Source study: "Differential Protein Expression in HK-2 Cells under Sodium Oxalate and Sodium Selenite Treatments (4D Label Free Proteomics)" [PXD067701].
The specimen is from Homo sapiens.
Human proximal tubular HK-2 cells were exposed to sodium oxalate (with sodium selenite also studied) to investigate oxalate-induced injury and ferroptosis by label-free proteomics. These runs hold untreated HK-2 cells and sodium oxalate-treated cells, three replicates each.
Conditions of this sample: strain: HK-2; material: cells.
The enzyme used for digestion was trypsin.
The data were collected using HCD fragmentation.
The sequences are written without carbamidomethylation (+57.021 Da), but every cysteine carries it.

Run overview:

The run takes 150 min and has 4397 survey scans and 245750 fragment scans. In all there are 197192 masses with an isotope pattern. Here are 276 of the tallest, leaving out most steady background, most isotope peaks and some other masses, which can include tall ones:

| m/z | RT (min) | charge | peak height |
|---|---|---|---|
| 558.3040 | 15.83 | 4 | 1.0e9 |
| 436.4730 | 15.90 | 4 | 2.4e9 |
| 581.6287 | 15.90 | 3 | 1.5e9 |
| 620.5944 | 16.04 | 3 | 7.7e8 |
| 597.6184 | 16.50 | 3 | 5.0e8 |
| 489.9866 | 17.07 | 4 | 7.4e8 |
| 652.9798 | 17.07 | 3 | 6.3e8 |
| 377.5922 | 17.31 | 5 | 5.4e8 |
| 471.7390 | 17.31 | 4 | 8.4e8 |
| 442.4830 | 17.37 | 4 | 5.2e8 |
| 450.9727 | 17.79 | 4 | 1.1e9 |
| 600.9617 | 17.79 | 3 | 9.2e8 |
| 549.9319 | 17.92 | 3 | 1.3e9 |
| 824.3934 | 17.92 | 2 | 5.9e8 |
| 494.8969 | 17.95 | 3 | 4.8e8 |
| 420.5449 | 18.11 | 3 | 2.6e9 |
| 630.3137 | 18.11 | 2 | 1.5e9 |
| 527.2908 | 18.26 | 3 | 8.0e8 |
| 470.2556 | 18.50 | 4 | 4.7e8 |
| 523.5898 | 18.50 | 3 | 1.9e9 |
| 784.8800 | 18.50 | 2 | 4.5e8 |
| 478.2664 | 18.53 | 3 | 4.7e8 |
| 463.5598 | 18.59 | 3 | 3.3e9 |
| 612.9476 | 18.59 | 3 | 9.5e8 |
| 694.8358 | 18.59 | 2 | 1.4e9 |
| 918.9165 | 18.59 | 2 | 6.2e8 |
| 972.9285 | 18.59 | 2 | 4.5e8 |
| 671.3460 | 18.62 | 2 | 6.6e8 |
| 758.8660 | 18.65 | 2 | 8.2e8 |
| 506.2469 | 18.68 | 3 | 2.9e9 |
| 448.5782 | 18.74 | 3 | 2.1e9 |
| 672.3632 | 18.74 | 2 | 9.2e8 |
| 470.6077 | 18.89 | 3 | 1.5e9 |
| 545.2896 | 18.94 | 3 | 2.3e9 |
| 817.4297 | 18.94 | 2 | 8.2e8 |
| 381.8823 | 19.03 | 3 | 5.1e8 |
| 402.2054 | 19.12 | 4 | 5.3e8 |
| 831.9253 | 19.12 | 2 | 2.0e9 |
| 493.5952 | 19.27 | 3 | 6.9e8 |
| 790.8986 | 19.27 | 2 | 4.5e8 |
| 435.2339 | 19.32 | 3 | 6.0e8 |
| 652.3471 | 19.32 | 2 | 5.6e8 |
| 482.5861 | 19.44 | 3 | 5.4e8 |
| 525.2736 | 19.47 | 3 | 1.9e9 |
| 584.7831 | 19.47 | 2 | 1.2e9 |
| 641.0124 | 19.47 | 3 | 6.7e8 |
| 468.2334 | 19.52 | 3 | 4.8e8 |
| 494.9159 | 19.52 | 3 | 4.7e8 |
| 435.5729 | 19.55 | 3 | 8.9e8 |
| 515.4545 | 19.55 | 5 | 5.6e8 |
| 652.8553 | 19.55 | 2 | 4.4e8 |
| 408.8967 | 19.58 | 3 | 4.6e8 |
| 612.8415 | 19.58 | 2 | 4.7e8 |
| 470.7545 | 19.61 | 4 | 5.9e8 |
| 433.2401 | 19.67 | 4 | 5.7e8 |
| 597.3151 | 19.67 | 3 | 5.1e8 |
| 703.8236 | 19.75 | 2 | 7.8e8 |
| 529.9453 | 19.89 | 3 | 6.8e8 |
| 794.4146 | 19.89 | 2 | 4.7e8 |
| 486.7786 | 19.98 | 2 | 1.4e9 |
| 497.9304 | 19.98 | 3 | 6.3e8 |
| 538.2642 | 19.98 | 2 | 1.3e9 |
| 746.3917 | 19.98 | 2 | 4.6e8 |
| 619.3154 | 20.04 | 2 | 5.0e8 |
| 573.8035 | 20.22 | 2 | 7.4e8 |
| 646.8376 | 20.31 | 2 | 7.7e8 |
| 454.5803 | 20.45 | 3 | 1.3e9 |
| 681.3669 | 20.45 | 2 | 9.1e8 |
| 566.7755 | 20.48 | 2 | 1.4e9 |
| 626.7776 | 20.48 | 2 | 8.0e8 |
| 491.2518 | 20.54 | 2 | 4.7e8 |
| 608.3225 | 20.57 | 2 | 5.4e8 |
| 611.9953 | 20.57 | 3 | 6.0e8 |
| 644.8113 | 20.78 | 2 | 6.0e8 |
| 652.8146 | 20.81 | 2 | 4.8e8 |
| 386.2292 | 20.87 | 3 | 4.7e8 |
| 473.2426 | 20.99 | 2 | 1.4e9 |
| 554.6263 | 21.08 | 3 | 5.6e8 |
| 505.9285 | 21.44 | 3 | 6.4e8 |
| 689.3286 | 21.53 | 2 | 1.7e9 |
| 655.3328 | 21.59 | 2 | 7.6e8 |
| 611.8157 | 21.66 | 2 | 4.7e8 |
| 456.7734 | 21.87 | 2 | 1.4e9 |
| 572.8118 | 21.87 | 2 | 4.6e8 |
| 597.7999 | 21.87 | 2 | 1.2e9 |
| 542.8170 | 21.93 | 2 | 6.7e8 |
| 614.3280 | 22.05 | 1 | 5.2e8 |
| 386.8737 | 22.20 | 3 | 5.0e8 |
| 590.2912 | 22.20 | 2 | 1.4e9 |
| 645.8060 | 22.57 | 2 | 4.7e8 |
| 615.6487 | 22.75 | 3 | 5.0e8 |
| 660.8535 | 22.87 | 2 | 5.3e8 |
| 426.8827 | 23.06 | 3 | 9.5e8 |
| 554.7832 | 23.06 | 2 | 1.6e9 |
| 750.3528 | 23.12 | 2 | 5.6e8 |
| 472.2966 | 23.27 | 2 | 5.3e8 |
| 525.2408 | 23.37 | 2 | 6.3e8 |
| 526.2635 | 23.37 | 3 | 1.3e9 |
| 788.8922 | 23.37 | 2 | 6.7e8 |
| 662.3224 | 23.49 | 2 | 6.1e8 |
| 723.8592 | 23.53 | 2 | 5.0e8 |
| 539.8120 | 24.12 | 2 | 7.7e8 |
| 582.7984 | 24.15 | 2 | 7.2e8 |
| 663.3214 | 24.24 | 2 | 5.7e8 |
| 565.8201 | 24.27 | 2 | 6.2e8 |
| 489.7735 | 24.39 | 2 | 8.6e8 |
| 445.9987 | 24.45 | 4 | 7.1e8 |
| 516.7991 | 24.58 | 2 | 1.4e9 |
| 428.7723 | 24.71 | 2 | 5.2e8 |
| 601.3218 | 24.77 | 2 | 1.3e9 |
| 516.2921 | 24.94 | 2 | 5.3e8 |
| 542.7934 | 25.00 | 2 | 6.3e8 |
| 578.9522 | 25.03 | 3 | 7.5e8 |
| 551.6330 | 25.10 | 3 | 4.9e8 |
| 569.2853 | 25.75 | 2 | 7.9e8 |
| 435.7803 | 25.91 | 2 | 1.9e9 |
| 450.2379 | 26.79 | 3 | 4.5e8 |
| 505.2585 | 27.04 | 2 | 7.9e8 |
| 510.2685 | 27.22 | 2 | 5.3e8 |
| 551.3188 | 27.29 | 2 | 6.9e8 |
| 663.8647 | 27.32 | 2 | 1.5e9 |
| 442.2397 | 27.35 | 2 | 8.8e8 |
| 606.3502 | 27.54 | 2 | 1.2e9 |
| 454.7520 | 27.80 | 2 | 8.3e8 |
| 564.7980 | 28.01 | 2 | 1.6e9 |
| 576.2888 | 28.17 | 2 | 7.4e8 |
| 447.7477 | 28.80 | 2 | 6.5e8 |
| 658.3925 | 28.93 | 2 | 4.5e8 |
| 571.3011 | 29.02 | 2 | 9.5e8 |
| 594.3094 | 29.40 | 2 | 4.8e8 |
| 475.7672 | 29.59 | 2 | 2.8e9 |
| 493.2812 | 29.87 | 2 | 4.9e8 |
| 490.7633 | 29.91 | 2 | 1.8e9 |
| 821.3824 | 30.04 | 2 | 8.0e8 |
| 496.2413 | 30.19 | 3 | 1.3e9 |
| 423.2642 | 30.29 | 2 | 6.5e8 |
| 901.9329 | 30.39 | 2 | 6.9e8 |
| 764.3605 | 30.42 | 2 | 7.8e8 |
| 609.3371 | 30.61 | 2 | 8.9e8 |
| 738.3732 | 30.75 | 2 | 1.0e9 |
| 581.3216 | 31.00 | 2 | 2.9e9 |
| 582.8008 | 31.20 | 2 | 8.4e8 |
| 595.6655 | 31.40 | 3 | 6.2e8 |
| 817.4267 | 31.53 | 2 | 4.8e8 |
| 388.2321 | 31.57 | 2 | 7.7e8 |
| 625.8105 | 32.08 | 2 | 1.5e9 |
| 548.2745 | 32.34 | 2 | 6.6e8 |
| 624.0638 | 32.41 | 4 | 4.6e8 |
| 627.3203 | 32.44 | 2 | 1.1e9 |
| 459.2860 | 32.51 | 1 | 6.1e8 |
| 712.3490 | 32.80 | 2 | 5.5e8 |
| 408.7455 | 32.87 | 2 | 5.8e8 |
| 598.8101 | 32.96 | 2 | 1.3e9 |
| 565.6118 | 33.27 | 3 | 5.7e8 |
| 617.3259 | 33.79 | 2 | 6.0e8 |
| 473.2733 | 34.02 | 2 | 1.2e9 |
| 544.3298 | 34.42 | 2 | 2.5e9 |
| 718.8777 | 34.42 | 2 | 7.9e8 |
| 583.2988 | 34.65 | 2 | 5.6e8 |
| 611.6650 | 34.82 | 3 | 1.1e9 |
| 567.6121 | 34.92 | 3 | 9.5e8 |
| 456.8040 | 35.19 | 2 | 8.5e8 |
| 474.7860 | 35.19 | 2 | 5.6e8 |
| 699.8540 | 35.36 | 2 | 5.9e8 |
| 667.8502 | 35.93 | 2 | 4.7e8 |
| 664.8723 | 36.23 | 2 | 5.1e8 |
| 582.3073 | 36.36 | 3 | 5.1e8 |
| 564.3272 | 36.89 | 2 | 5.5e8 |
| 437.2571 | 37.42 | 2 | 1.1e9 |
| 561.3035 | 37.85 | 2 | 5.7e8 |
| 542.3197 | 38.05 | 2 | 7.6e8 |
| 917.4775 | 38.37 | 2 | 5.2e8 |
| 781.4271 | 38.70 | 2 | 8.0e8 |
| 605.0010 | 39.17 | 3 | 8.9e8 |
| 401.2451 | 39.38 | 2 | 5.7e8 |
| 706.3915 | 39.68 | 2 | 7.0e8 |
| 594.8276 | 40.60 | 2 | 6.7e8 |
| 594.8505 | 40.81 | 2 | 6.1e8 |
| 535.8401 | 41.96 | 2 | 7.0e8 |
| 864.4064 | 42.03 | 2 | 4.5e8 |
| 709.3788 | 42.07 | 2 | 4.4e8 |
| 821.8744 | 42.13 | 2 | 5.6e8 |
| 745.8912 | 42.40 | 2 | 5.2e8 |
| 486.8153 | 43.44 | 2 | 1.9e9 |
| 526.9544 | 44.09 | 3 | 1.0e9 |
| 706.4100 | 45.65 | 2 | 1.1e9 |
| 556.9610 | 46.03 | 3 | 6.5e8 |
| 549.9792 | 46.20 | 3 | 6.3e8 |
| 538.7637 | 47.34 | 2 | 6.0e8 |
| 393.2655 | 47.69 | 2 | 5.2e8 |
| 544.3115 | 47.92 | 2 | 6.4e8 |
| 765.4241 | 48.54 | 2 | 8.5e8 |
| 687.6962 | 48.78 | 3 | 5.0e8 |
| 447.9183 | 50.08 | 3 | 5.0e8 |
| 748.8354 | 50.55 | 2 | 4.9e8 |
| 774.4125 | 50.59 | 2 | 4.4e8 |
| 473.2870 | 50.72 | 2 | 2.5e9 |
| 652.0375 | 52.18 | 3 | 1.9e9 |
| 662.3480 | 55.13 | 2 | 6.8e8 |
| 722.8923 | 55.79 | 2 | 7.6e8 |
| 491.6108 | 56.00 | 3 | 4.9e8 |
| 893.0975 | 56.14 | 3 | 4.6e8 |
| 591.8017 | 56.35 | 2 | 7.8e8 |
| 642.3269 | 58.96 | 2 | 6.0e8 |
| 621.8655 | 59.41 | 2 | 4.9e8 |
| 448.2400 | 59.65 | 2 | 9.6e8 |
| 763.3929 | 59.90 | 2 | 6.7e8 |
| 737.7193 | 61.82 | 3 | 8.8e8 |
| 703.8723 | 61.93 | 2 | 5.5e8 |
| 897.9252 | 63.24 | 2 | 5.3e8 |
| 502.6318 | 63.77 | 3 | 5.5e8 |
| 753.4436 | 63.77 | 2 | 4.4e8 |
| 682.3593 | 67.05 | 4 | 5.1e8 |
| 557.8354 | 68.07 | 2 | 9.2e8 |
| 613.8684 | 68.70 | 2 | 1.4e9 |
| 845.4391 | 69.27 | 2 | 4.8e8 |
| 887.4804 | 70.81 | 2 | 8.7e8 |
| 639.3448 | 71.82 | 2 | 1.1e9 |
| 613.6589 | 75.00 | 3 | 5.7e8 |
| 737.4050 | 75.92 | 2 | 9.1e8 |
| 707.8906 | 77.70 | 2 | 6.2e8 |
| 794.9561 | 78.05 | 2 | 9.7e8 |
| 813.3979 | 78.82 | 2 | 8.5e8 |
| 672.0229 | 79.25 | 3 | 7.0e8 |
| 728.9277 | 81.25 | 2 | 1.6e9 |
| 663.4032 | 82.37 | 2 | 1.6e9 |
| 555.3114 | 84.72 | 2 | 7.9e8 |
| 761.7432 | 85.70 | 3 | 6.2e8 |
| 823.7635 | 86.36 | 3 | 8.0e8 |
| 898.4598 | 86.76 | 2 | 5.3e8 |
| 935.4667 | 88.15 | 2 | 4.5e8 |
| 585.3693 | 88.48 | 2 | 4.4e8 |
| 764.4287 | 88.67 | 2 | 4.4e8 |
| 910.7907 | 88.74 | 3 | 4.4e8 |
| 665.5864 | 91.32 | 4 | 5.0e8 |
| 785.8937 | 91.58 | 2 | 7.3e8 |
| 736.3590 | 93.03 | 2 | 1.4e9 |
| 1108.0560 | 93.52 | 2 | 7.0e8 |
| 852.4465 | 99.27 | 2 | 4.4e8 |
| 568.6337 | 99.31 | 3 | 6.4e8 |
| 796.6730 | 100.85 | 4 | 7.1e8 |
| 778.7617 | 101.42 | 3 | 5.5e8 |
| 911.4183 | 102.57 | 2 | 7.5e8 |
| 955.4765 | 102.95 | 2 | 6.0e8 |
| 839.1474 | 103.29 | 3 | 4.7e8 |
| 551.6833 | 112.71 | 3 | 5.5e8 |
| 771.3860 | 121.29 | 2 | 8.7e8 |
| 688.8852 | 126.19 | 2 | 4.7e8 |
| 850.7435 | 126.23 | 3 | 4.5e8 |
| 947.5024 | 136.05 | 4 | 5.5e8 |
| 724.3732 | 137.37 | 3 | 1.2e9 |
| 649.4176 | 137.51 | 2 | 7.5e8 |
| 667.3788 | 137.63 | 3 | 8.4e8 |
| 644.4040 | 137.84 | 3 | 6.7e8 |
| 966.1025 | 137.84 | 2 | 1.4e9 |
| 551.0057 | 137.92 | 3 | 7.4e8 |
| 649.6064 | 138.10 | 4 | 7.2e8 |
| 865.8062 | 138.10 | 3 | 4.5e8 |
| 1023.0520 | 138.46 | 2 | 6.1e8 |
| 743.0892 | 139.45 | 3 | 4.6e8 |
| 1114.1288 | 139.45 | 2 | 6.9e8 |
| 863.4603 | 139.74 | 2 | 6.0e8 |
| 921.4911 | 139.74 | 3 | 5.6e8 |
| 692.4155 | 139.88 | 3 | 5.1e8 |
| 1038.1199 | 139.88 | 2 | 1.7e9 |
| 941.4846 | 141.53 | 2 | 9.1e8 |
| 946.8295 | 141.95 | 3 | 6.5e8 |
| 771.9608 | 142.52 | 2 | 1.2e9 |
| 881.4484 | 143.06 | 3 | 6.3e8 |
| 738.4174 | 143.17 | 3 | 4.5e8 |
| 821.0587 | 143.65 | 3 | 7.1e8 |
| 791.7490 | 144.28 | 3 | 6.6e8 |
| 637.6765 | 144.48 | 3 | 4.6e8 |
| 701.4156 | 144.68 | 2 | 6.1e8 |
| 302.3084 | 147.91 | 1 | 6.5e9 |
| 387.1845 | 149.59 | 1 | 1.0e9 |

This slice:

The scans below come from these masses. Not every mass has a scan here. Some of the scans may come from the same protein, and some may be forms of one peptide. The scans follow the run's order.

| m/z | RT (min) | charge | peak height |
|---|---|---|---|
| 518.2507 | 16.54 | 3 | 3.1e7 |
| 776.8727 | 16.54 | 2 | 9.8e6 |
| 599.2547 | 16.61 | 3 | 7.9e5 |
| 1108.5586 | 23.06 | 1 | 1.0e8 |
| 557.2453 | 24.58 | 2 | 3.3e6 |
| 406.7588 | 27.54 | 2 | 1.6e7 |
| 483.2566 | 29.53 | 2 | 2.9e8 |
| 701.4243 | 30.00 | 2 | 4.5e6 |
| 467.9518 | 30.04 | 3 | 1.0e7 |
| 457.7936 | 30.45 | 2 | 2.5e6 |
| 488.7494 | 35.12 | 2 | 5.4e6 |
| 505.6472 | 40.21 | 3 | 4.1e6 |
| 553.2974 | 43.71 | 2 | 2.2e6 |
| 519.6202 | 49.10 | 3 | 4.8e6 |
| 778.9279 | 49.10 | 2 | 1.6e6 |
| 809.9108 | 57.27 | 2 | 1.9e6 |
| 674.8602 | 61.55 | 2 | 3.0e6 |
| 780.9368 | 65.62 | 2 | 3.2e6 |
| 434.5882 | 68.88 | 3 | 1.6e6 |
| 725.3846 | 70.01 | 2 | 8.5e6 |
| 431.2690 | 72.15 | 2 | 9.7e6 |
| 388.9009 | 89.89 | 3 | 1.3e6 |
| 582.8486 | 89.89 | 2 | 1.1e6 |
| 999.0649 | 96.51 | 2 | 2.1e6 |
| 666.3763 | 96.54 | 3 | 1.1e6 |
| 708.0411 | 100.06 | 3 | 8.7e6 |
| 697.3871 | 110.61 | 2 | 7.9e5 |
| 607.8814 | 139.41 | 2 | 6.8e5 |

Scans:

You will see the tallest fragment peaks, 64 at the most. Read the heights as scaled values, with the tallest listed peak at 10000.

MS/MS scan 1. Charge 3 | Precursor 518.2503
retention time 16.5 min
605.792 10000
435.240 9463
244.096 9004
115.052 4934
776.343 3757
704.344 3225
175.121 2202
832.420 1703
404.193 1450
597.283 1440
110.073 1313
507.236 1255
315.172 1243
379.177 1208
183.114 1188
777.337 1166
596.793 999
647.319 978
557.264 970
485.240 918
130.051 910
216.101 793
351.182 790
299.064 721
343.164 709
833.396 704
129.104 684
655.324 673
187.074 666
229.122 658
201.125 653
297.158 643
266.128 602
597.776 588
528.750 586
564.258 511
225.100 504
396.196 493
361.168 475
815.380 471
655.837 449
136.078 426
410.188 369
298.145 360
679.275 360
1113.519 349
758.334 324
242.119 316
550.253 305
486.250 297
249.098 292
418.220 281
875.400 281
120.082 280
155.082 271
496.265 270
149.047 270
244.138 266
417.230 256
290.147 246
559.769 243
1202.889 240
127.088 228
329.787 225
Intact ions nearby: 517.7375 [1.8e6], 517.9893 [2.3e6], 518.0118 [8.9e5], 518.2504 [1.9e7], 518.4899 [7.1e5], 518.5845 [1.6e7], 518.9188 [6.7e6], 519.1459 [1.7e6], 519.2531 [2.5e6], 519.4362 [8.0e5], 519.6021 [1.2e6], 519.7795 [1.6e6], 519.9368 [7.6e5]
Assignment: GGEVPGSHQGPDPYR
Reliability: confident
Other contenders: nothing close
Explained peaks:
175.121	y(1)
435.240	y(3)
647.319	y(5)
704.344	y(6)
485.240	y(8) 2+
528.750	y(9) 2+
1113.519	y(10)
557.264	y(10) 2+
605.792	y(11) 2+
655.324	y(12) 2+
115.052	b(2)
244.096	b(3)
343.164	b(4)
361.168	b(8) 2+
417.230	y(3)-H2O
418.220	y(3)-NH3
815.380	y(7)-NH3
596.793	y(11)-H2O 2+
597.283	y(11)-NH3 2+
216.101	a(3)
315.172	a(4)
127.088	int. PG-CO
155.082	int. PG
187.074	int. GE
201.125	int. EV-CO
225.100	int. SH
229.122	int. EV
266.128	int. HQ
379.177	int. PGSH
507.236	int. PGSHQ
564.258	int. PGSHQG
110.073	imm H
136.078	imm Y

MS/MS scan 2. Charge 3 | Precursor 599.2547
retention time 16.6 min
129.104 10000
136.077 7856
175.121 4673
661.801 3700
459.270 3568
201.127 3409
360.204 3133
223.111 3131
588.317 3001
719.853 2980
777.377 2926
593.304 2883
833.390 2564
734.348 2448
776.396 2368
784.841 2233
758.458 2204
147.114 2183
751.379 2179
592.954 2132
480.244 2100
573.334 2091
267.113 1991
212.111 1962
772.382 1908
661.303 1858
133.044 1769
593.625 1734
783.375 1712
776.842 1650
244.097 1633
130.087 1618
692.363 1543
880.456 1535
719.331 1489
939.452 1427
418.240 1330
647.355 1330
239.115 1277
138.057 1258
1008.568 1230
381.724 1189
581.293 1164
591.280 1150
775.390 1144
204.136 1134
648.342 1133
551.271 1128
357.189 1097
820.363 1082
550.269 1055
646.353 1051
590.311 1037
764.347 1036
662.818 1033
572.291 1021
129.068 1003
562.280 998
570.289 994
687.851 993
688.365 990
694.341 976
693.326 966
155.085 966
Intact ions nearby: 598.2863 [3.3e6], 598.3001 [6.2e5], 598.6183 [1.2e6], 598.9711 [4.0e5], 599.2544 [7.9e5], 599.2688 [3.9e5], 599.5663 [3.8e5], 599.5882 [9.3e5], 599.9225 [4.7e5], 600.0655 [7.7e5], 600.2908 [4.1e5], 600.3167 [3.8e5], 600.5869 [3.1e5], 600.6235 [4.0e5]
Assignment: not identified

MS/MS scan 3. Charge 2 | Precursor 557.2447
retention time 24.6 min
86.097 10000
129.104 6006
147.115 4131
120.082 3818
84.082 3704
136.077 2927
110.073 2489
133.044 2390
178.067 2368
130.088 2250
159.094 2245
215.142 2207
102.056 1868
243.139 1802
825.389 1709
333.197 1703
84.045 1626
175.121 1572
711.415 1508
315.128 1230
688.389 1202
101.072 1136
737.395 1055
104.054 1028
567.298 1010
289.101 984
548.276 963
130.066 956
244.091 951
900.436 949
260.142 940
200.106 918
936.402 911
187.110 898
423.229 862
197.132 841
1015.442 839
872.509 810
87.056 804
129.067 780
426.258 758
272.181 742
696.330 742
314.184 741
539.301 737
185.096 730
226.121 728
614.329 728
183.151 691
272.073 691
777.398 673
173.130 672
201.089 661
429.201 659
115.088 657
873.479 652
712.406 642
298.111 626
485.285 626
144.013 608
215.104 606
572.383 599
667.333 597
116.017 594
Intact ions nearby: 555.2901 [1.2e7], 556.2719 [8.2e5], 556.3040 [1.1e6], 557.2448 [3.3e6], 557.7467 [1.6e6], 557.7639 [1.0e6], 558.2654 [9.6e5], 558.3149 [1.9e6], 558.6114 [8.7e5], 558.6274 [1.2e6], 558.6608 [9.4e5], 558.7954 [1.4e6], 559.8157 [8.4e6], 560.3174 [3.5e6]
Assignment: CQEESFWK
Reliability: confident
Other contenders: nothing close
Explained peaks:
147.115	y(1)
333.197	y(2)
567.298	y(4)
825.389	y(6)
289.101	b(2)
129.104	y(1)-H2O
130.088	y(1)-NH3
272.073	b(2)-NH3
133.044	a(1)
84.045	imm E-H2O
84.082	imm K-NH3
101.072	imm Q
102.056	imm E
120.082	imm F
159.094	imm W

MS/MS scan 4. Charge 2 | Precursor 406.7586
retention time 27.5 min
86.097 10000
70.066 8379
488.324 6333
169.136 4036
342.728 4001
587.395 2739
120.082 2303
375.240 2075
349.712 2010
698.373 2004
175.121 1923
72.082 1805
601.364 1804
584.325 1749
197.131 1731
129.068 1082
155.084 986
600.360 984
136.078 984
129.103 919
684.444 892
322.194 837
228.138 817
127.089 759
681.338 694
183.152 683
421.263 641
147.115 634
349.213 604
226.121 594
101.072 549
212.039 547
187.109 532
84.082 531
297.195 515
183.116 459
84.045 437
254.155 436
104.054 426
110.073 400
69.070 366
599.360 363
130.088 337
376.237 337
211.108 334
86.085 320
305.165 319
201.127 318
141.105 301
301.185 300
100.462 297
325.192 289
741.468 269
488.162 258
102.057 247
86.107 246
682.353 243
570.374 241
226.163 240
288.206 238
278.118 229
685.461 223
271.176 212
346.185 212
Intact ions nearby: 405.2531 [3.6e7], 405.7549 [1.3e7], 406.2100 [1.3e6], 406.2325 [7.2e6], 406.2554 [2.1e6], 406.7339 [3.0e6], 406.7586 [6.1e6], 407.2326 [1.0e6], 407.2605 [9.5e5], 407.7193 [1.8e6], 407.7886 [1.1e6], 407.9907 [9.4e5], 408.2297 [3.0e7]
Assignment: AGPVLSIR
Reliability: confident
Other contenders: nothing close
Explained peaks:
175.121	y(1)
288.206	y(2)
375.240	y(3)
488.324	y(4)
587.395	y(5)
684.444	y(6)
342.728	y(6) 2+
741.468	y(7)
129.068	b(2)
226.121	b(3)
325.192	b(4)
271.176	y(2)-NH3
570.374	y(5)-NH3
101.072	a(2)
297.195	a(4)
127.089	int. GP-CO
155.084	int. GP
169.136	int. PV-CO
183.116	int. LS-H2O
197.131	int. PV
201.127	int. LS
254.155	int. GPV
70.066	imm P
72.082	imm V
86.097	imm L/I

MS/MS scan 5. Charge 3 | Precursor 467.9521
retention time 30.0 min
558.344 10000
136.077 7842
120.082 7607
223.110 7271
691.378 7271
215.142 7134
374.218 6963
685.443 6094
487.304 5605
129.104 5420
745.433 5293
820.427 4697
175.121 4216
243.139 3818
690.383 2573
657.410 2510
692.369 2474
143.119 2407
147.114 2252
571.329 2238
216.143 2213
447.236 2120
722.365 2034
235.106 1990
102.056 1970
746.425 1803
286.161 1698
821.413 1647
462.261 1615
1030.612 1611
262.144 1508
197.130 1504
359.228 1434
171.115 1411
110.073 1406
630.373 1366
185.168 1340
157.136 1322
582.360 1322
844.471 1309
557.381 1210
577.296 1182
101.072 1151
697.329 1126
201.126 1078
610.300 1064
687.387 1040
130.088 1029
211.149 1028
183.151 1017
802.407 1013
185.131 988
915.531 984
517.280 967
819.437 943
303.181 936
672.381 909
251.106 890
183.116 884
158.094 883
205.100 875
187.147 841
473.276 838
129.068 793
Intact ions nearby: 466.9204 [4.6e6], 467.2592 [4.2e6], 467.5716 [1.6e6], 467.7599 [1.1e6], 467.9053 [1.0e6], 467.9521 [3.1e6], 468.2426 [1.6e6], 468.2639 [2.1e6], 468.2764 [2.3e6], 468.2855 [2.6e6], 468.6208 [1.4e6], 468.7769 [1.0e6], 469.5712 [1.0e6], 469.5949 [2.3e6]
Assignment: VGSKPLYVALAQR
Reliability: confident
Other contenders: nothing close
Explained peaks:
175.121	y(1)
303.181	y(2)
374.218	y(3)
487.304	y(4)
558.344	y(5)
657.410	y(6)
1030.612	y(9)
582.360	b(6)
745.433	b(7)
915.531	b(9)
158.094	y(1)-NH3
129.104	a(2)
101.072	imm Q
136.077	imm Y

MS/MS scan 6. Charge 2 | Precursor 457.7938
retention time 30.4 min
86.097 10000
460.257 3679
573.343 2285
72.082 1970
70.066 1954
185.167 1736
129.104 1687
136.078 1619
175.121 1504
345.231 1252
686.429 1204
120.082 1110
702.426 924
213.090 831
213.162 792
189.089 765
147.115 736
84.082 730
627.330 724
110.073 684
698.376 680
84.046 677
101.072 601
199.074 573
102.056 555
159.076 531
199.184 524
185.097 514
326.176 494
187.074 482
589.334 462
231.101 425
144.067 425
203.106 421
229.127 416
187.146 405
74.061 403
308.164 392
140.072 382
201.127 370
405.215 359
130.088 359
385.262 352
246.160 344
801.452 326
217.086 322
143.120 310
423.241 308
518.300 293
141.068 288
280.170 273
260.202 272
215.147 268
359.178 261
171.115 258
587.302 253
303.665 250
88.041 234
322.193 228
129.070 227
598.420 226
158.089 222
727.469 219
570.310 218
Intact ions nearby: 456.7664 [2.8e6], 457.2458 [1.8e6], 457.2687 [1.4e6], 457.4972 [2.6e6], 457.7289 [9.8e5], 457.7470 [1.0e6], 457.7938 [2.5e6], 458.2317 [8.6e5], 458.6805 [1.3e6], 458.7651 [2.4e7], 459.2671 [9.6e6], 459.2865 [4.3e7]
Assignment: IVIALSGNK
Reliability: leaning
Other contenders: nothing close
Explained peaks:
147.115	y(1)
405.215	y(4)
518.300	y(5)
589.334	y(6)
702.426	y(7)
213.162	b(2)
129.104	y(1)-H2O
130.088	y(1)-NH3
185.167	a(2)
72.082	imm V
84.082	imm K-NH3
86.097	imm L/I

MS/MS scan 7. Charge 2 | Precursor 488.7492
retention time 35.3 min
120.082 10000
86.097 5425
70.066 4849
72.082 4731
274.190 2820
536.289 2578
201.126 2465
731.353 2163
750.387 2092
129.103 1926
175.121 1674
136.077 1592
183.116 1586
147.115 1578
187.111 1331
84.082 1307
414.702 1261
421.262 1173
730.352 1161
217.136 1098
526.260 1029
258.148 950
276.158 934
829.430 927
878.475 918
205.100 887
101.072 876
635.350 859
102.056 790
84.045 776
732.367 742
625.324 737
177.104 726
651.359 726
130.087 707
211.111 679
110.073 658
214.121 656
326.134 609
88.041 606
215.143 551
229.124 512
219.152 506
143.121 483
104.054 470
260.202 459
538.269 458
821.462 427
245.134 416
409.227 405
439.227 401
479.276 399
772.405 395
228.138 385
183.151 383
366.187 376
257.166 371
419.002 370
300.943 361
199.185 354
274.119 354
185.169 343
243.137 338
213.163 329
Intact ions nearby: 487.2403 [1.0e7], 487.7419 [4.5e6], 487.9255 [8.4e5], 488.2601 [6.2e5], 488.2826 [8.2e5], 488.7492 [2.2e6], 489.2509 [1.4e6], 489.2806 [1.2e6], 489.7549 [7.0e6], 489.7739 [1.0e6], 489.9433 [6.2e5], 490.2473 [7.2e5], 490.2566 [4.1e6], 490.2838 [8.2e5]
Assignment: FGFVSYEK
Reliability: fairly confident
Other contenders: nothing close
Explained peaks:
147.115	y(1)
276.158	y(2)
439.227	y(3)
526.260	y(4)
625.324	y(5)
772.405	y(6)
829.430	y(7)
205.100	b(2)
538.269	b(5)
129.103	y(1)-H2O
130.087	y(1)-NH3
258.148	y(2)-H2O
177.104	a(2)
72.082	imm V
84.045	imm E-H2O
84.082	imm K-NH3
102.056	imm E
120.082	imm F
136.077	imm Y

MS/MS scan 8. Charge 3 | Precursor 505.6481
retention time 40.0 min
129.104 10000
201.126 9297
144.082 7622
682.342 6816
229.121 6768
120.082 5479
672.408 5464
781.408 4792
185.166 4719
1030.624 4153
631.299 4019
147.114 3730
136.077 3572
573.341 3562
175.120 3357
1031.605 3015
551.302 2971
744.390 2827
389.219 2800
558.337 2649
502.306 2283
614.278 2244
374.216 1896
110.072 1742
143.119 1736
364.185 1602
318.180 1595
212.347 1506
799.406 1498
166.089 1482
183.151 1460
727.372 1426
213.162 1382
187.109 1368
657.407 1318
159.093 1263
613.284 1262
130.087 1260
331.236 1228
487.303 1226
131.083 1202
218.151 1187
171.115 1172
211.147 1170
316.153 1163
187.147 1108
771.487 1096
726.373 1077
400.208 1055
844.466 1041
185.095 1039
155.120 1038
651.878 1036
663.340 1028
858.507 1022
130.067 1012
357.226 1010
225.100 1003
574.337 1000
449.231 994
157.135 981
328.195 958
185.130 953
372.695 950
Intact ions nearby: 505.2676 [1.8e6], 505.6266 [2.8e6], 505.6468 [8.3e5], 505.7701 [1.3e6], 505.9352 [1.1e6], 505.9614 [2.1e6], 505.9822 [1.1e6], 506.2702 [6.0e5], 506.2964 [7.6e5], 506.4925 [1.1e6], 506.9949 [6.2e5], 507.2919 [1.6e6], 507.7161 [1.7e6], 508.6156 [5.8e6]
Relative to scan 5, this peptide measures about 113.09 Da heavier. The peaks in common include that scan's y(1), y(3), y(4), y(5), y(6) and y(9). Moved by the same mass: that scan's b(7) to 858.507 (b(8) here).
Assignment: IVGSKPLYVALAQR
Reliability: confident
Other contenders: nothing close
Explained peaks:
175.120	y(1)
374.216	y(3)
487.303	y(4)
558.337	y(5)
657.407	y(6)
1030.624	y(9)
651.878	y(12) 2+
213.162	b(2)
858.507	b(8)
185.166	a(2)
136.077	imm Y

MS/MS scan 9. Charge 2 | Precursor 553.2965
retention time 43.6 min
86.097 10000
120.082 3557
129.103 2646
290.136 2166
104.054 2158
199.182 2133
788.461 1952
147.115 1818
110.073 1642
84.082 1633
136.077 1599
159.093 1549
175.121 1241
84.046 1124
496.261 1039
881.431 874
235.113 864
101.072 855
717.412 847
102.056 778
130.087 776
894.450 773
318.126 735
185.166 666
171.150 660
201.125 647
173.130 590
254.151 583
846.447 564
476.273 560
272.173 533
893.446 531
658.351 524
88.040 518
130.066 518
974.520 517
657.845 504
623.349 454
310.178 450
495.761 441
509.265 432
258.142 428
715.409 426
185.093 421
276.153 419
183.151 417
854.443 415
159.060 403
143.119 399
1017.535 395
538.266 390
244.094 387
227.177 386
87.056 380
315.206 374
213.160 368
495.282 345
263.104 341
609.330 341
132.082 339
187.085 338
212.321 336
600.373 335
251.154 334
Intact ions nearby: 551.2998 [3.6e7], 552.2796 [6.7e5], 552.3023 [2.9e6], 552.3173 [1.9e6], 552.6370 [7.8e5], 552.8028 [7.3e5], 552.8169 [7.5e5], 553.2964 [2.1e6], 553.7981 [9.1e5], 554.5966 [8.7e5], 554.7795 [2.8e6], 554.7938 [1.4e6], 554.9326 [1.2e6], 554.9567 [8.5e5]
Assignment: MWALQTVEK
Reliability: confident
Other contenders: nothing close
Explained peaks:
147.115	y(1)
276.153	y(2)
476.273	y(4)
717.412	y(6)
788.461	y(7)
974.520	y(8)
318.126	b(2)
129.103	y(1)-H2O
130.087	y(1)-NH3
258.142	y(2)-H2O
290.136	a(2)
84.046	imm E-H2O
84.082	imm K-NH3
86.097	imm L/I
101.072	imm Q
102.056	imm E
104.054	imm M
159.093	imm W

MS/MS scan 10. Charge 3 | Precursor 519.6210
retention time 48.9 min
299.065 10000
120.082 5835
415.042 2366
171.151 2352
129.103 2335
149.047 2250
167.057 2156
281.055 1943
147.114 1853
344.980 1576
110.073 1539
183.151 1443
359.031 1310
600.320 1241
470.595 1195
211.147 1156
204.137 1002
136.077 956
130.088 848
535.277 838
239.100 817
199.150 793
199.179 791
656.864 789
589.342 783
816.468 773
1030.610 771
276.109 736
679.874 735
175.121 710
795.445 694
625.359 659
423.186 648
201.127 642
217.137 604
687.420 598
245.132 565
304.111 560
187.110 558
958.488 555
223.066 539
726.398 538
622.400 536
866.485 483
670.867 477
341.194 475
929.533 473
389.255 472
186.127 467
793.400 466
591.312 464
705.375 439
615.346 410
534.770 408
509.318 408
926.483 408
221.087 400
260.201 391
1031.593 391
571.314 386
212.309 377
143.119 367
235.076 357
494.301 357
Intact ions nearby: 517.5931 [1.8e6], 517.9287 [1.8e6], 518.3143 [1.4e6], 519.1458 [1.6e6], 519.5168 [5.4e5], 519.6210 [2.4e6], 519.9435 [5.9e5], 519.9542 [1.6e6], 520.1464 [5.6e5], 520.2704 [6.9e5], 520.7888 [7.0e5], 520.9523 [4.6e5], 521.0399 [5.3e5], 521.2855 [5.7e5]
Assignment: FPLIQTMHSNLAGK
Reliability: confident
Other contenders: nothing close
Explained peaks:
147.114	y(1)
204.137	y(2)
589.342	y(6)
726.398	y(7)
958.488	y(9)
600.320	y(11) 2+
656.864	y(12) 2+
470.595	y(13) 3+
245.132	b(2)
129.103	y(1)-H2O
130.088	y(1)-NH3
186.127	y(2)-H2O
187.110	y(2)-NH3
534.770	y(10)-H2O 2+
591.312	y(11)-H2O 2+
217.137	a(2)
110.073	imm H
120.082	imm F

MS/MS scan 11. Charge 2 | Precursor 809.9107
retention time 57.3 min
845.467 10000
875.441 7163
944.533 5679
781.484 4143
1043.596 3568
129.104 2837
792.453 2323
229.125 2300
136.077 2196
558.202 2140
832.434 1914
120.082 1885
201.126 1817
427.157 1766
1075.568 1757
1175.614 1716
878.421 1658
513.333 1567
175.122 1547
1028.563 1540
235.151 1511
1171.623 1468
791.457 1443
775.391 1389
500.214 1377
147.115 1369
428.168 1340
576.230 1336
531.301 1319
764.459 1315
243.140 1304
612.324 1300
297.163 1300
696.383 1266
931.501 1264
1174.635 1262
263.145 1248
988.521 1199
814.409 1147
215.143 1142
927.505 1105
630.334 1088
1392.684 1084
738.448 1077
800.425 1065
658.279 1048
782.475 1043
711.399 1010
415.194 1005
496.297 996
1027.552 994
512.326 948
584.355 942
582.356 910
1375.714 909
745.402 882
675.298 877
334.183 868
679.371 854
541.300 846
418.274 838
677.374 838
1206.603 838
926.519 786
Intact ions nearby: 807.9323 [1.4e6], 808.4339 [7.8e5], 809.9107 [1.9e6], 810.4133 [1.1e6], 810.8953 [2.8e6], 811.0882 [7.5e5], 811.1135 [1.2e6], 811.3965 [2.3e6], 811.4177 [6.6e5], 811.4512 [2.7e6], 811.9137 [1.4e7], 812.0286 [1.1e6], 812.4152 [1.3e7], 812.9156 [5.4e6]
Assignment: ESNNMVVPAMQLASK
Reliability: confident
Other contenders: nothing close
Explained peaks:
147.115	y(1)
418.274	y(4)
677.374	y(6)
845.467	y(8)
944.533	y(9)
1043.596	y(10)
1174.635	y(11)
745.402	y(14) 2+
675.298	b(6)
129.104	y(1)-H2O
926.519	y(9)-H2O
927.505	y(9)-NH3
427.157	b(4)-H2O
558.202	b(5)-H2O
612.324	int. PAMQLA

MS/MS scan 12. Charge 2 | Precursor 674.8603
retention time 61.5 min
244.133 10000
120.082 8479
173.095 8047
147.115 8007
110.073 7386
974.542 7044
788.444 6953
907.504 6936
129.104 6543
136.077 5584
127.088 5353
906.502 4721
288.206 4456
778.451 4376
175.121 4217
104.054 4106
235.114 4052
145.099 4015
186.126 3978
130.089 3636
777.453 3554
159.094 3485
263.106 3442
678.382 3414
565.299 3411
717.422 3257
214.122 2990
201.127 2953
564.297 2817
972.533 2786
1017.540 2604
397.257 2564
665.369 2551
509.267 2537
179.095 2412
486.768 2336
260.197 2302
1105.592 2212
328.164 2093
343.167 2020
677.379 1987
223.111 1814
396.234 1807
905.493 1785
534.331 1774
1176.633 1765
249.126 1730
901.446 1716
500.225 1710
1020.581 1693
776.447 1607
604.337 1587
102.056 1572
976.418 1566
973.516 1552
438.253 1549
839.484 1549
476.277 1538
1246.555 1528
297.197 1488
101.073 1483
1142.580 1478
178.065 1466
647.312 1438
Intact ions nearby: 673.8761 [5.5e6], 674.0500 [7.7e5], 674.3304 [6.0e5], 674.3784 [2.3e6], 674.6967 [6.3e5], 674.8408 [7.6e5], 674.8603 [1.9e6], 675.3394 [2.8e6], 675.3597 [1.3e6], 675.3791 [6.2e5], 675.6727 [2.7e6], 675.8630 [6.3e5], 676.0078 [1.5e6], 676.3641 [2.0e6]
Against scan 9, the neutral mass is about 243.13 Da heavier. Recurring here: that scan's y(1), y(4), y(6) and y(8).
Assignment: TAAMWALQTVEK
Reliability: confident
Other contenders: nothing close
Explained peaks:
147.115	y(1)
476.277	y(4)
604.337	y(5)
717.422	y(6)
974.542	y(8)
1105.592	y(9)
173.095	b(2)
244.133	b(3)
129.104	y(1)-H2O
130.089	y(1)-NH3
145.099	a(2)
101.073	imm Q
102.056	imm E
104.054	imm M
159.094	imm W

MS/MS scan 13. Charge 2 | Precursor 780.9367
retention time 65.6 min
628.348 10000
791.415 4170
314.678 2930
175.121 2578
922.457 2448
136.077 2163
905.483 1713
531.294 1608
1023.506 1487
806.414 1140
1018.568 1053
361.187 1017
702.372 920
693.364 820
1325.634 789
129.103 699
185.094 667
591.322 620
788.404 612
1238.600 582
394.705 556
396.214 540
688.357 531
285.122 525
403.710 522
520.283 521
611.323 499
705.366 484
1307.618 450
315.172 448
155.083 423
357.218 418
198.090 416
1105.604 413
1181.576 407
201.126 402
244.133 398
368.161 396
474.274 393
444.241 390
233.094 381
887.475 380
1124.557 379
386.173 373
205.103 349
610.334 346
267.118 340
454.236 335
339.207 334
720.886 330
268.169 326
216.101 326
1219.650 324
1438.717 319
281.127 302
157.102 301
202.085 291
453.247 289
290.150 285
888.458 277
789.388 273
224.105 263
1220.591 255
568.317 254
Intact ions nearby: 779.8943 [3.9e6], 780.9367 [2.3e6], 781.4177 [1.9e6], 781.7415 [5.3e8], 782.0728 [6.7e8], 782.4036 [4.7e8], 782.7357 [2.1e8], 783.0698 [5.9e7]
Assignment: none found

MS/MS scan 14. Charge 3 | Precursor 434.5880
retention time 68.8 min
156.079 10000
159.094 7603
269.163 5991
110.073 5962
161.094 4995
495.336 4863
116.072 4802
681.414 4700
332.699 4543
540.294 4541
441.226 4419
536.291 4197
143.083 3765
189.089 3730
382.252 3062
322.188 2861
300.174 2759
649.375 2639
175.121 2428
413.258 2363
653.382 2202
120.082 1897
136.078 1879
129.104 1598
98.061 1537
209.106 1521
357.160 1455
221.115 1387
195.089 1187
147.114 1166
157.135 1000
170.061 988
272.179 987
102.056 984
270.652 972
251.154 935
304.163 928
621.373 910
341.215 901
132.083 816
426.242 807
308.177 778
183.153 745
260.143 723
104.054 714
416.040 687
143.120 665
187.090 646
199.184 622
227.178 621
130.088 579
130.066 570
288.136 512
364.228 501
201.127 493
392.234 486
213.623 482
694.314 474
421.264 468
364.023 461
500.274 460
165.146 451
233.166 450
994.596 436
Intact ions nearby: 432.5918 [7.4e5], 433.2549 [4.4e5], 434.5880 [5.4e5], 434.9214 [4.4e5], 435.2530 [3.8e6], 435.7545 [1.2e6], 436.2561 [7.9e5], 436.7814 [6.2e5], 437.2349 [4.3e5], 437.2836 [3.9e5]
Assignment: HGILDILVHER
Reliability: confident
Other contenders: nothing close
Explained peaks:
175.121	y(1)
304.163	y(2)
441.226	y(3)
221.115	y(3) 2+
540.294	y(4)
270.652	y(4) 2+
653.382	y(5)
994.596	y(8)
195.089	b(2)
308.177	b(3)
421.264	b(4)
536.291	b(5)
649.375	b(6)
102.056	imm E
110.073	imm H

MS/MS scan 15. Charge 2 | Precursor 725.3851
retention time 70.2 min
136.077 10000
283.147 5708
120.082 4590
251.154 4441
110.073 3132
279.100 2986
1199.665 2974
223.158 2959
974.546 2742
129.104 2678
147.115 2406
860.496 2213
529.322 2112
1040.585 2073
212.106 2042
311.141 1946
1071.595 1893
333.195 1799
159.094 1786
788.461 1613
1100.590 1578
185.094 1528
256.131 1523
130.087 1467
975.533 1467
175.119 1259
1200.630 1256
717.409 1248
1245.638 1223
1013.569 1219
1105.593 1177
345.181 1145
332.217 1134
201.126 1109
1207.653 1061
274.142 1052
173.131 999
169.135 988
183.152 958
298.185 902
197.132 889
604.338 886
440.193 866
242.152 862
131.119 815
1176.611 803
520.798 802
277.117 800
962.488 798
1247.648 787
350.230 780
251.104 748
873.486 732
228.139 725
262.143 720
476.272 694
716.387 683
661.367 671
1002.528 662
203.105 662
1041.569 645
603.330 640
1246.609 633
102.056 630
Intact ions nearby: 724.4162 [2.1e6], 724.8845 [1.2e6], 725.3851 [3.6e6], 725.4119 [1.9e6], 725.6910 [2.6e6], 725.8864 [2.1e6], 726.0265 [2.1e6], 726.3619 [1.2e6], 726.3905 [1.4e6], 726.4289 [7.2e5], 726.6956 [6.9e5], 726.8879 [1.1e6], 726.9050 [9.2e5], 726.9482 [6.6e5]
Relative to scan 12, this peptide measures about 101.05 Da heavier. Shared peaks include scan 12's y(1), y(4), y(5), y(6), y(8) and y(9). Moved by the same mass: that scan's b(2) to 274.142 (b(3) here), b(3) to 345.181 (b(4) here).
Assignment: TTAAMWALQTVEK
Reliability: confident
Other contenders: nothing close
Explained peaks:
147.115	y(1)
476.272	y(4)
604.338	y(5)
717.409	y(6)
788.461	y(7)
974.546	y(8)
1105.593	y(9)
1176.611	y(10)
1247.648	y(11)
203.105	b(2)
274.142	b(3)
345.181	b(4)
129.104	y(1)-H2O
130.087	y(1)-NH3
185.094	b(2)-H2O
256.131	b(3)-H2O
716.387	precursor-H2O 2+
102.056	imm E
159.094	imm W

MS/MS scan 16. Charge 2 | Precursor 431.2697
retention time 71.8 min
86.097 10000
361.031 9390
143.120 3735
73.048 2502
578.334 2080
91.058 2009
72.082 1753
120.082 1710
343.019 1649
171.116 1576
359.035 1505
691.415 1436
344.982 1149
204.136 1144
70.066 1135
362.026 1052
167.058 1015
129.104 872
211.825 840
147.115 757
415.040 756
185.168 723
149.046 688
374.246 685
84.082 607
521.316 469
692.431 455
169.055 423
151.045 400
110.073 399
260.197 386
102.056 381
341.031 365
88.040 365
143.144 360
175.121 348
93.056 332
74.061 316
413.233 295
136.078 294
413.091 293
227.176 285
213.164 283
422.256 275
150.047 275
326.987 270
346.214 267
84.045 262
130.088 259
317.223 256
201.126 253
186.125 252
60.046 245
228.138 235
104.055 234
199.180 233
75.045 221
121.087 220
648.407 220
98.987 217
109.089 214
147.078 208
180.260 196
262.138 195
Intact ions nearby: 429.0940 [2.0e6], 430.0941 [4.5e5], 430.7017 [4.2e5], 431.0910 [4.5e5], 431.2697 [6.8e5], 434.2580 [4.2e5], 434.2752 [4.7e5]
Assignment: GLLGFGLGK
Reliability: confident
Other contenders: nothing close
Explained peaks:
147.115	y(1)
204.136	y(2)
317.223	y(3)
374.246	y(4)
521.316	y(5)
578.334	y(6)
691.415	y(7)
346.214	y(7) 2+
171.116	b(2)
129.104	y(1)-H2O
130.088	y(1)-NH3
186.125	y(2)-H2O
143.120	a(2)
422.256	precursor-H2O 2+
228.138	int. GLG
84.082	imm K-NH3
86.097	imm L/I
120.082	imm F
121.087	imm F iso1

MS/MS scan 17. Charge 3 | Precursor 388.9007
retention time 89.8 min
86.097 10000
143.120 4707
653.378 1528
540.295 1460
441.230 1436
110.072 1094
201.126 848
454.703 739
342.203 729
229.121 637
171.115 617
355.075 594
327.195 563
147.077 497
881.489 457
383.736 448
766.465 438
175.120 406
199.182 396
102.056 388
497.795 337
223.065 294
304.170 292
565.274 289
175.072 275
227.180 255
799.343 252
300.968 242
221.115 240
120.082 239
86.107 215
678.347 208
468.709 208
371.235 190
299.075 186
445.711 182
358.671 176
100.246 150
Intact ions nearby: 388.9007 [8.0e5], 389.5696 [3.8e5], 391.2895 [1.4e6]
Against scan 14, the neutral mass is about 137.06 Da lighter. The peaks in common include scan 14's y(1), y(3), y(3) 2+, y(4) and y(5). Shifted by that mass: scan 14's b(3) to 171.115 (b(2) here).
Assignment: GILDILVHER
Reliability: confident
Other contenders: nothing close
Explained peaks:
175.120	y(1)
441.230	y(3)
221.115	y(3) 2+
540.295	y(4)
653.378	y(5)
327.195	y(5) 2+
766.465	y(6)
383.736	y(6) 2+
881.489	y(7)
497.795	y(8) 2+
171.115	b(2)
143.120	a(2)
199.182	int. IL-CO
201.126	int. LD-CO
227.180	int. IL
229.121	int. LD
342.203	int. ILD
86.097	imm L/I
102.056	imm E
110.072	imm H

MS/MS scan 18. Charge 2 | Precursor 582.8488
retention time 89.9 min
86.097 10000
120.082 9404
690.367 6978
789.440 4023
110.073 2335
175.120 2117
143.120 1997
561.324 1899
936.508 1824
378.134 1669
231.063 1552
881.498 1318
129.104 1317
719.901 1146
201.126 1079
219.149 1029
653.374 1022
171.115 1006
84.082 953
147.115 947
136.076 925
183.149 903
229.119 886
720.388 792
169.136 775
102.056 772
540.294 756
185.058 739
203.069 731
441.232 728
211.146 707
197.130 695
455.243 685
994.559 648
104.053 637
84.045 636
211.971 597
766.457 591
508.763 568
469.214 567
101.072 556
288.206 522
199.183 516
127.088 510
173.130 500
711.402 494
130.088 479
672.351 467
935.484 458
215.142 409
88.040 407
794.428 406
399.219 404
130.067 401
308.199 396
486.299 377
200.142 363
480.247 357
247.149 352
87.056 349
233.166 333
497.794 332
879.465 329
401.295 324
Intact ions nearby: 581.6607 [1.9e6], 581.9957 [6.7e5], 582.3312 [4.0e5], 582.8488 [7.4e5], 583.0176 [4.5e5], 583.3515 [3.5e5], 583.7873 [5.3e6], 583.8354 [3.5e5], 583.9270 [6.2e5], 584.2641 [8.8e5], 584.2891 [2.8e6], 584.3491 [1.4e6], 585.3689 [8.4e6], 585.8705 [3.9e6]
Same neutral mass as scan 17, at another charge and at about the same time. Recurring here: scan 17's b(2), y(1), y(3), y(4), y(5), y(6), y(7) and y(8) 2+.
Assignment: GILDILVHER
Reliability: leaning
Other contenders: nothing close
Explained peaks:
175.120	y(1)
441.232	y(3)
540.294	y(4)
653.374	y(5)
766.457	y(6)
881.498	y(7)
994.559	y(8)
497.794	y(8) 2+
171.115	b(2)
399.219	b(4)
143.120	a(2)
84.045	imm E-H2O
86.097	imm L/I
88.040	imm D
102.056	imm E
110.073	imm H

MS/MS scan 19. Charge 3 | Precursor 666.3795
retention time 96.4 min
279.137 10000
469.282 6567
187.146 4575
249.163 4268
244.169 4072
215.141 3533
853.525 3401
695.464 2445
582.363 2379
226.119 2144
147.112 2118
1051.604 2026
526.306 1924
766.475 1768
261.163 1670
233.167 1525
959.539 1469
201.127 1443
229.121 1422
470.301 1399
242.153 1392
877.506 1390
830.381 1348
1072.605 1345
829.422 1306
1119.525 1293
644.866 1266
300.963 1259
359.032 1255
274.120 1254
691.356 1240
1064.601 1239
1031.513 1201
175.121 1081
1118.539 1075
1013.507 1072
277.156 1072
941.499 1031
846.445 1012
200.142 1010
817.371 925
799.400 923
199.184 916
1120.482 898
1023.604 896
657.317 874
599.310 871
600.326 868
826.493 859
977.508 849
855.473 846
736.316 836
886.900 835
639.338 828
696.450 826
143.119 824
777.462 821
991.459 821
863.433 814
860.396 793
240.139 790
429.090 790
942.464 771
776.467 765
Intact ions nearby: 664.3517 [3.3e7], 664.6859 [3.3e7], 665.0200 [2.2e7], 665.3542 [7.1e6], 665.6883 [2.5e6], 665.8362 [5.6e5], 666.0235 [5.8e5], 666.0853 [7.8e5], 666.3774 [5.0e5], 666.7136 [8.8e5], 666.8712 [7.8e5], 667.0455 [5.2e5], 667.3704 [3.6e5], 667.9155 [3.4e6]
Assignment: TILQGSSEGTGLSALLPQPK
Reliability: confident
Other contenders: nothing close
Explained peaks:
147.112	y(1)
244.169	y(2)
469.282	y(4)
582.363	y(5)
766.475	y(7)
853.525	y(8)
1023.604	y(10)
215.141	b(2)
600.326	b(6)
1031.513	b(11)
799.400	b(8)-NH3
1013.507	b(11)-H2O
187.146	a(2)

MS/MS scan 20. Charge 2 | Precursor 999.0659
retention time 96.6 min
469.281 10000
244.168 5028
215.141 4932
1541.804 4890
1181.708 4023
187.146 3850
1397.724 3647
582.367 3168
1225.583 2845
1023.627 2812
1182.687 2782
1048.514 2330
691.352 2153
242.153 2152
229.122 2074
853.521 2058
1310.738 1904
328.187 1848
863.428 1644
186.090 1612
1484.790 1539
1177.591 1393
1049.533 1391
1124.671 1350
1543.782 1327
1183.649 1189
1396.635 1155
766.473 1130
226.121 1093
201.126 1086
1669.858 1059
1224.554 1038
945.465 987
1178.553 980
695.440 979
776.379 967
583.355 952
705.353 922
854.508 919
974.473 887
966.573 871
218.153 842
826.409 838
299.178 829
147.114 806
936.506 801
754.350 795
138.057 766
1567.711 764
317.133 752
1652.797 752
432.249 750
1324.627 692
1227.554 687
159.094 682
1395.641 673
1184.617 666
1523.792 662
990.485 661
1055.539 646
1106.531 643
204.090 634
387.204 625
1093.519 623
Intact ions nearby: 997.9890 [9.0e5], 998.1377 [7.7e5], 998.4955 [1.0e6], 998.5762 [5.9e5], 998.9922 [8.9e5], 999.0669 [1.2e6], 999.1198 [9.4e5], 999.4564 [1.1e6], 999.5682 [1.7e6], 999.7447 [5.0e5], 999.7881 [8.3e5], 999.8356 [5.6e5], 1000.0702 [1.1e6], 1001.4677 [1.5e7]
The same neutral mass as scan 19, in a different charge state and at about the same time. The peaks in common include that scan's b(2), y(1), y(2), y(4), y(5), y(7), y(8) and y(10).
Assignment: TILQGSSEGTGLSALLPQPK
Reliability: confident
Other contenders: nothing close
Explained peaks:
147.114	y(1)
244.168	y(2)
469.281	y(4)
582.367	y(5)
695.440	y(6)
766.473	y(7)
853.521	y(8)
1023.627	y(10)
1124.671	y(11)
1181.708	y(12)
1310.738	y(13)
1484.790	y(15)
1541.804	y(16)
1669.858	y(17)
215.141	b(2)
974.473	b(10)
1523.792	y(16)-H2O
1397.724	b(15)-H2O
187.146	a(2)
186.090	int. QG
201.126	int. LS
226.121	int. PQ
242.153	int. LQ

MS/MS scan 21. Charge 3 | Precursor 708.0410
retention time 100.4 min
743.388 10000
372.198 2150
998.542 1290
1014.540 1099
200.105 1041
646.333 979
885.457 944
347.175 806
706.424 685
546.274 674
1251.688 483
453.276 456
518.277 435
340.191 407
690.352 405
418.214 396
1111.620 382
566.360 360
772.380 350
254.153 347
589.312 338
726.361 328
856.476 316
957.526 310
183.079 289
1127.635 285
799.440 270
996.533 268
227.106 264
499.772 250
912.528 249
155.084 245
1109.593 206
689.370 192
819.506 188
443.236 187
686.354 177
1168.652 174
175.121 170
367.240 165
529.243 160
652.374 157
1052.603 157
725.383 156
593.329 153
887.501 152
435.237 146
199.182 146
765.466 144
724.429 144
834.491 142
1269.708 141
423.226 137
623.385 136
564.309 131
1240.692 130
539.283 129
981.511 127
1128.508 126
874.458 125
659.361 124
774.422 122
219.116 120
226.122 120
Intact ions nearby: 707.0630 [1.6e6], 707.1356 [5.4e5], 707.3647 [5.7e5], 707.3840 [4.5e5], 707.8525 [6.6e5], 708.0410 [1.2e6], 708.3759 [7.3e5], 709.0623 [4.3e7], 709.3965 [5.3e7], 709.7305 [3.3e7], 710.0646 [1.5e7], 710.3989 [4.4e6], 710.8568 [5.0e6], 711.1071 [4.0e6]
Assignment: no confident match

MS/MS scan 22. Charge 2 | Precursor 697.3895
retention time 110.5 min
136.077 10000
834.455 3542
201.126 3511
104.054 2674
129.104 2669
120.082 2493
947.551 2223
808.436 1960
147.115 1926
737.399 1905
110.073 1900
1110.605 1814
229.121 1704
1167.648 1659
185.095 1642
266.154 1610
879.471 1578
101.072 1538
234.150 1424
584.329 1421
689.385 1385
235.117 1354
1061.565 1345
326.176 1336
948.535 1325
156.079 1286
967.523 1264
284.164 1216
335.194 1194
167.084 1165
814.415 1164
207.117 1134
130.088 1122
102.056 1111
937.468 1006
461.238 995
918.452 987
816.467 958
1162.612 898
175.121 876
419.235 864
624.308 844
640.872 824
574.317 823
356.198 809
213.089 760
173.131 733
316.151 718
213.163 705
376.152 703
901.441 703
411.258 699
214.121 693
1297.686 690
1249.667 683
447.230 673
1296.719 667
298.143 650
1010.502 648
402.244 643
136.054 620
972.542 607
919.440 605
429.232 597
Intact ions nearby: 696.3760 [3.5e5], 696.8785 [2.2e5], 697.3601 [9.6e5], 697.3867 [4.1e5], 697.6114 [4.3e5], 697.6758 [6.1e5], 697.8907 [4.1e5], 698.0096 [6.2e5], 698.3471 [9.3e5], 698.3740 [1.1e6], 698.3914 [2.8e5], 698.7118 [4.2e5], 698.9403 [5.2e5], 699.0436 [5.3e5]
Assignment: PSVYLGLFDINR
Reliability: confident
Other contenders: nothing close
Explained peaks:
175.121	y(1)
402.244	y(3)
834.455	y(7)
947.551	y(8)
1110.605	y(9)
1296.719	y(11)
185.095	b(2)
284.164	b(3)
447.230	b(4)
167.084	b(2)-H2O
266.154	b(3)-H2O
419.235	a(4)
120.082	imm F
136.077	imm Y

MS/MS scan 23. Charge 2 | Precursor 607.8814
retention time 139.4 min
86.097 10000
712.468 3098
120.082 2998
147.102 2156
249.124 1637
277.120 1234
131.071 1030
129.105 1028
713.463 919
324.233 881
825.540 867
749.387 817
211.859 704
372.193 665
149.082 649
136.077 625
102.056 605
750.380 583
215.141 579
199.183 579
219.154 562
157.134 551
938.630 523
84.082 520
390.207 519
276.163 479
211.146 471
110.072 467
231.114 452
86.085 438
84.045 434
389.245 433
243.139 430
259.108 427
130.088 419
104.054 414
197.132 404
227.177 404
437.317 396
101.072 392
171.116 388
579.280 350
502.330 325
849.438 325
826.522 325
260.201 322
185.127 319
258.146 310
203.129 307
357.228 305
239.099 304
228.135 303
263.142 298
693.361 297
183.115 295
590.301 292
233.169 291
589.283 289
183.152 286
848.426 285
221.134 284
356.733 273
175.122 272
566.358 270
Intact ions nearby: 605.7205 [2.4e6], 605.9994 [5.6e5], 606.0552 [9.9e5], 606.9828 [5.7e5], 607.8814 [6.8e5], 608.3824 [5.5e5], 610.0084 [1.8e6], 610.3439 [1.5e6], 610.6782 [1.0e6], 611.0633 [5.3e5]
Assignment: EFLLPLLIEK
Reliability: confident
Other contenders: nothing close
Explained peaks:
276.163	y(2)
389.245	y(3)
502.330	y(4)
712.468	y(6)
356.733	y(6) 2+
825.540	y(7)
938.630	y(8)
277.120	b(2)
390.207	b(3)
826.522	b(7)
129.105	y(1)-H2O
130.088	y(1)-NH3
258.146	y(2)-H2O
259.108	b(2)-H2O
372.193	b(3)-H2O
102.056	a(1)
249.124	a(2)
183.152	int. LP-CO
199.183	int. LL-CO
211.146	int. LP
215.141	int. IE-CO
227.177	int. LL
243.139	int. IE
324.233	int. LLP
437.317	int. LLPL
566.358	int. PLLIE
84.045	imm E-H2O
84.082	imm K-NH3
86.097	imm L/I
120.082	imm F

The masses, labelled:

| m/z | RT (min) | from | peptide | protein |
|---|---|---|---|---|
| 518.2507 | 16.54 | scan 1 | GGEVPGSHQGPDPYR | TMEM205 |
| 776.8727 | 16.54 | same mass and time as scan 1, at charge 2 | GGEVPGSHQGPDPYR | TMEM205 |
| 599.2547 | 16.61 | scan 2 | not assigned | - |
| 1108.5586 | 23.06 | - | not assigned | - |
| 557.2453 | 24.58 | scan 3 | CQEESFWK | OCIAD2 |
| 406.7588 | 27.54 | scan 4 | AGPVLSIR | PABPC4 |
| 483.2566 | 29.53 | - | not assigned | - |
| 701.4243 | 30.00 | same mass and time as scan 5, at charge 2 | VGSKPLYVALAQR | PABPC4 |
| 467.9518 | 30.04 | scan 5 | VGSKPLYVALAQR | PABPC4 |
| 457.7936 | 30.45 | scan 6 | IVIALSGNK (uncertain) | RAB5A, if the peptide is right |
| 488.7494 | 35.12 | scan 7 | FGFVSYEK | PABPC4 |
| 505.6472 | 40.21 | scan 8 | IVGSKPLYVALAQR | PABPC4 |
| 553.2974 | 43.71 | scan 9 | MWALQTVEK | TMEM205 |
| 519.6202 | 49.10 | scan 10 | FPLIQTMHSNLAGK | PABPC4 |
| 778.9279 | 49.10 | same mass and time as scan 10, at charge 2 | FPLIQTMHSNLAGK | PABPC4 |
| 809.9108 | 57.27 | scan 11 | ESNNMVVPAMQLASK | MAU2 |
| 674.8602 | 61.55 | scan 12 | TAAMWALQTVEK | TMEM205 |
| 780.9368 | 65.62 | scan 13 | not assigned | - |
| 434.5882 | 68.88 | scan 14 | HGILDILVHER | AHCTF1 |
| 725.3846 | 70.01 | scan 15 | TTAAMWALQTVEK | TMEM205 |
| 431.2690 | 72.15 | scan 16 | GLLGFGLGK | OCIAD2 |
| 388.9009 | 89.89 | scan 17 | GILDILVHER | AHCTF1 |
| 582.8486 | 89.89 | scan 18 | GILDILVHER (uncertain) | AHCTF1, if the peptide is right |
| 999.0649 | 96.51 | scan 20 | TILQGSSEGTGLSALLPQPK | PRCC |
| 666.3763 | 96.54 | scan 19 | TILQGSSEGTGLSALLPQPK | PRCC |
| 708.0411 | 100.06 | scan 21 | not assigned | - |
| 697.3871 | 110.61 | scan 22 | PSVYLGLFDINR | AHCTF1 |
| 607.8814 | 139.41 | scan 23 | EFLLPLLIEK | MMS19 |

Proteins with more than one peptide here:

- Scans 1, 9, 12 and 15: 4 peptides of Transmembrane protein 205 (TMEM205, Q6UW68). These scans cover residues 110-122 and 127-141 of its 189 residues.
- Scans 3 and 16: 2 peptides of OCIA domain-containing protein 2 (OCIAD2, Q56VL3). These scans cover residues 46-53 and 91-99 of its 154 residues.
- Scans 4, 5, 7, 8 and 10: 5 peptides of Polyadenylate-binding protein 4 (PABPC4, Q13310). These scans cover residues 34-41, 233-240, 357-370 and 576-589 of its 644 residues.
- Scans 14, 17 and 22: 3 peptides of Protein ELYS (AHCTF1, Q8WYP5). These scans cover residues 395-406 and 443-453 of its 2266 residues. Scan 18 may belong here too.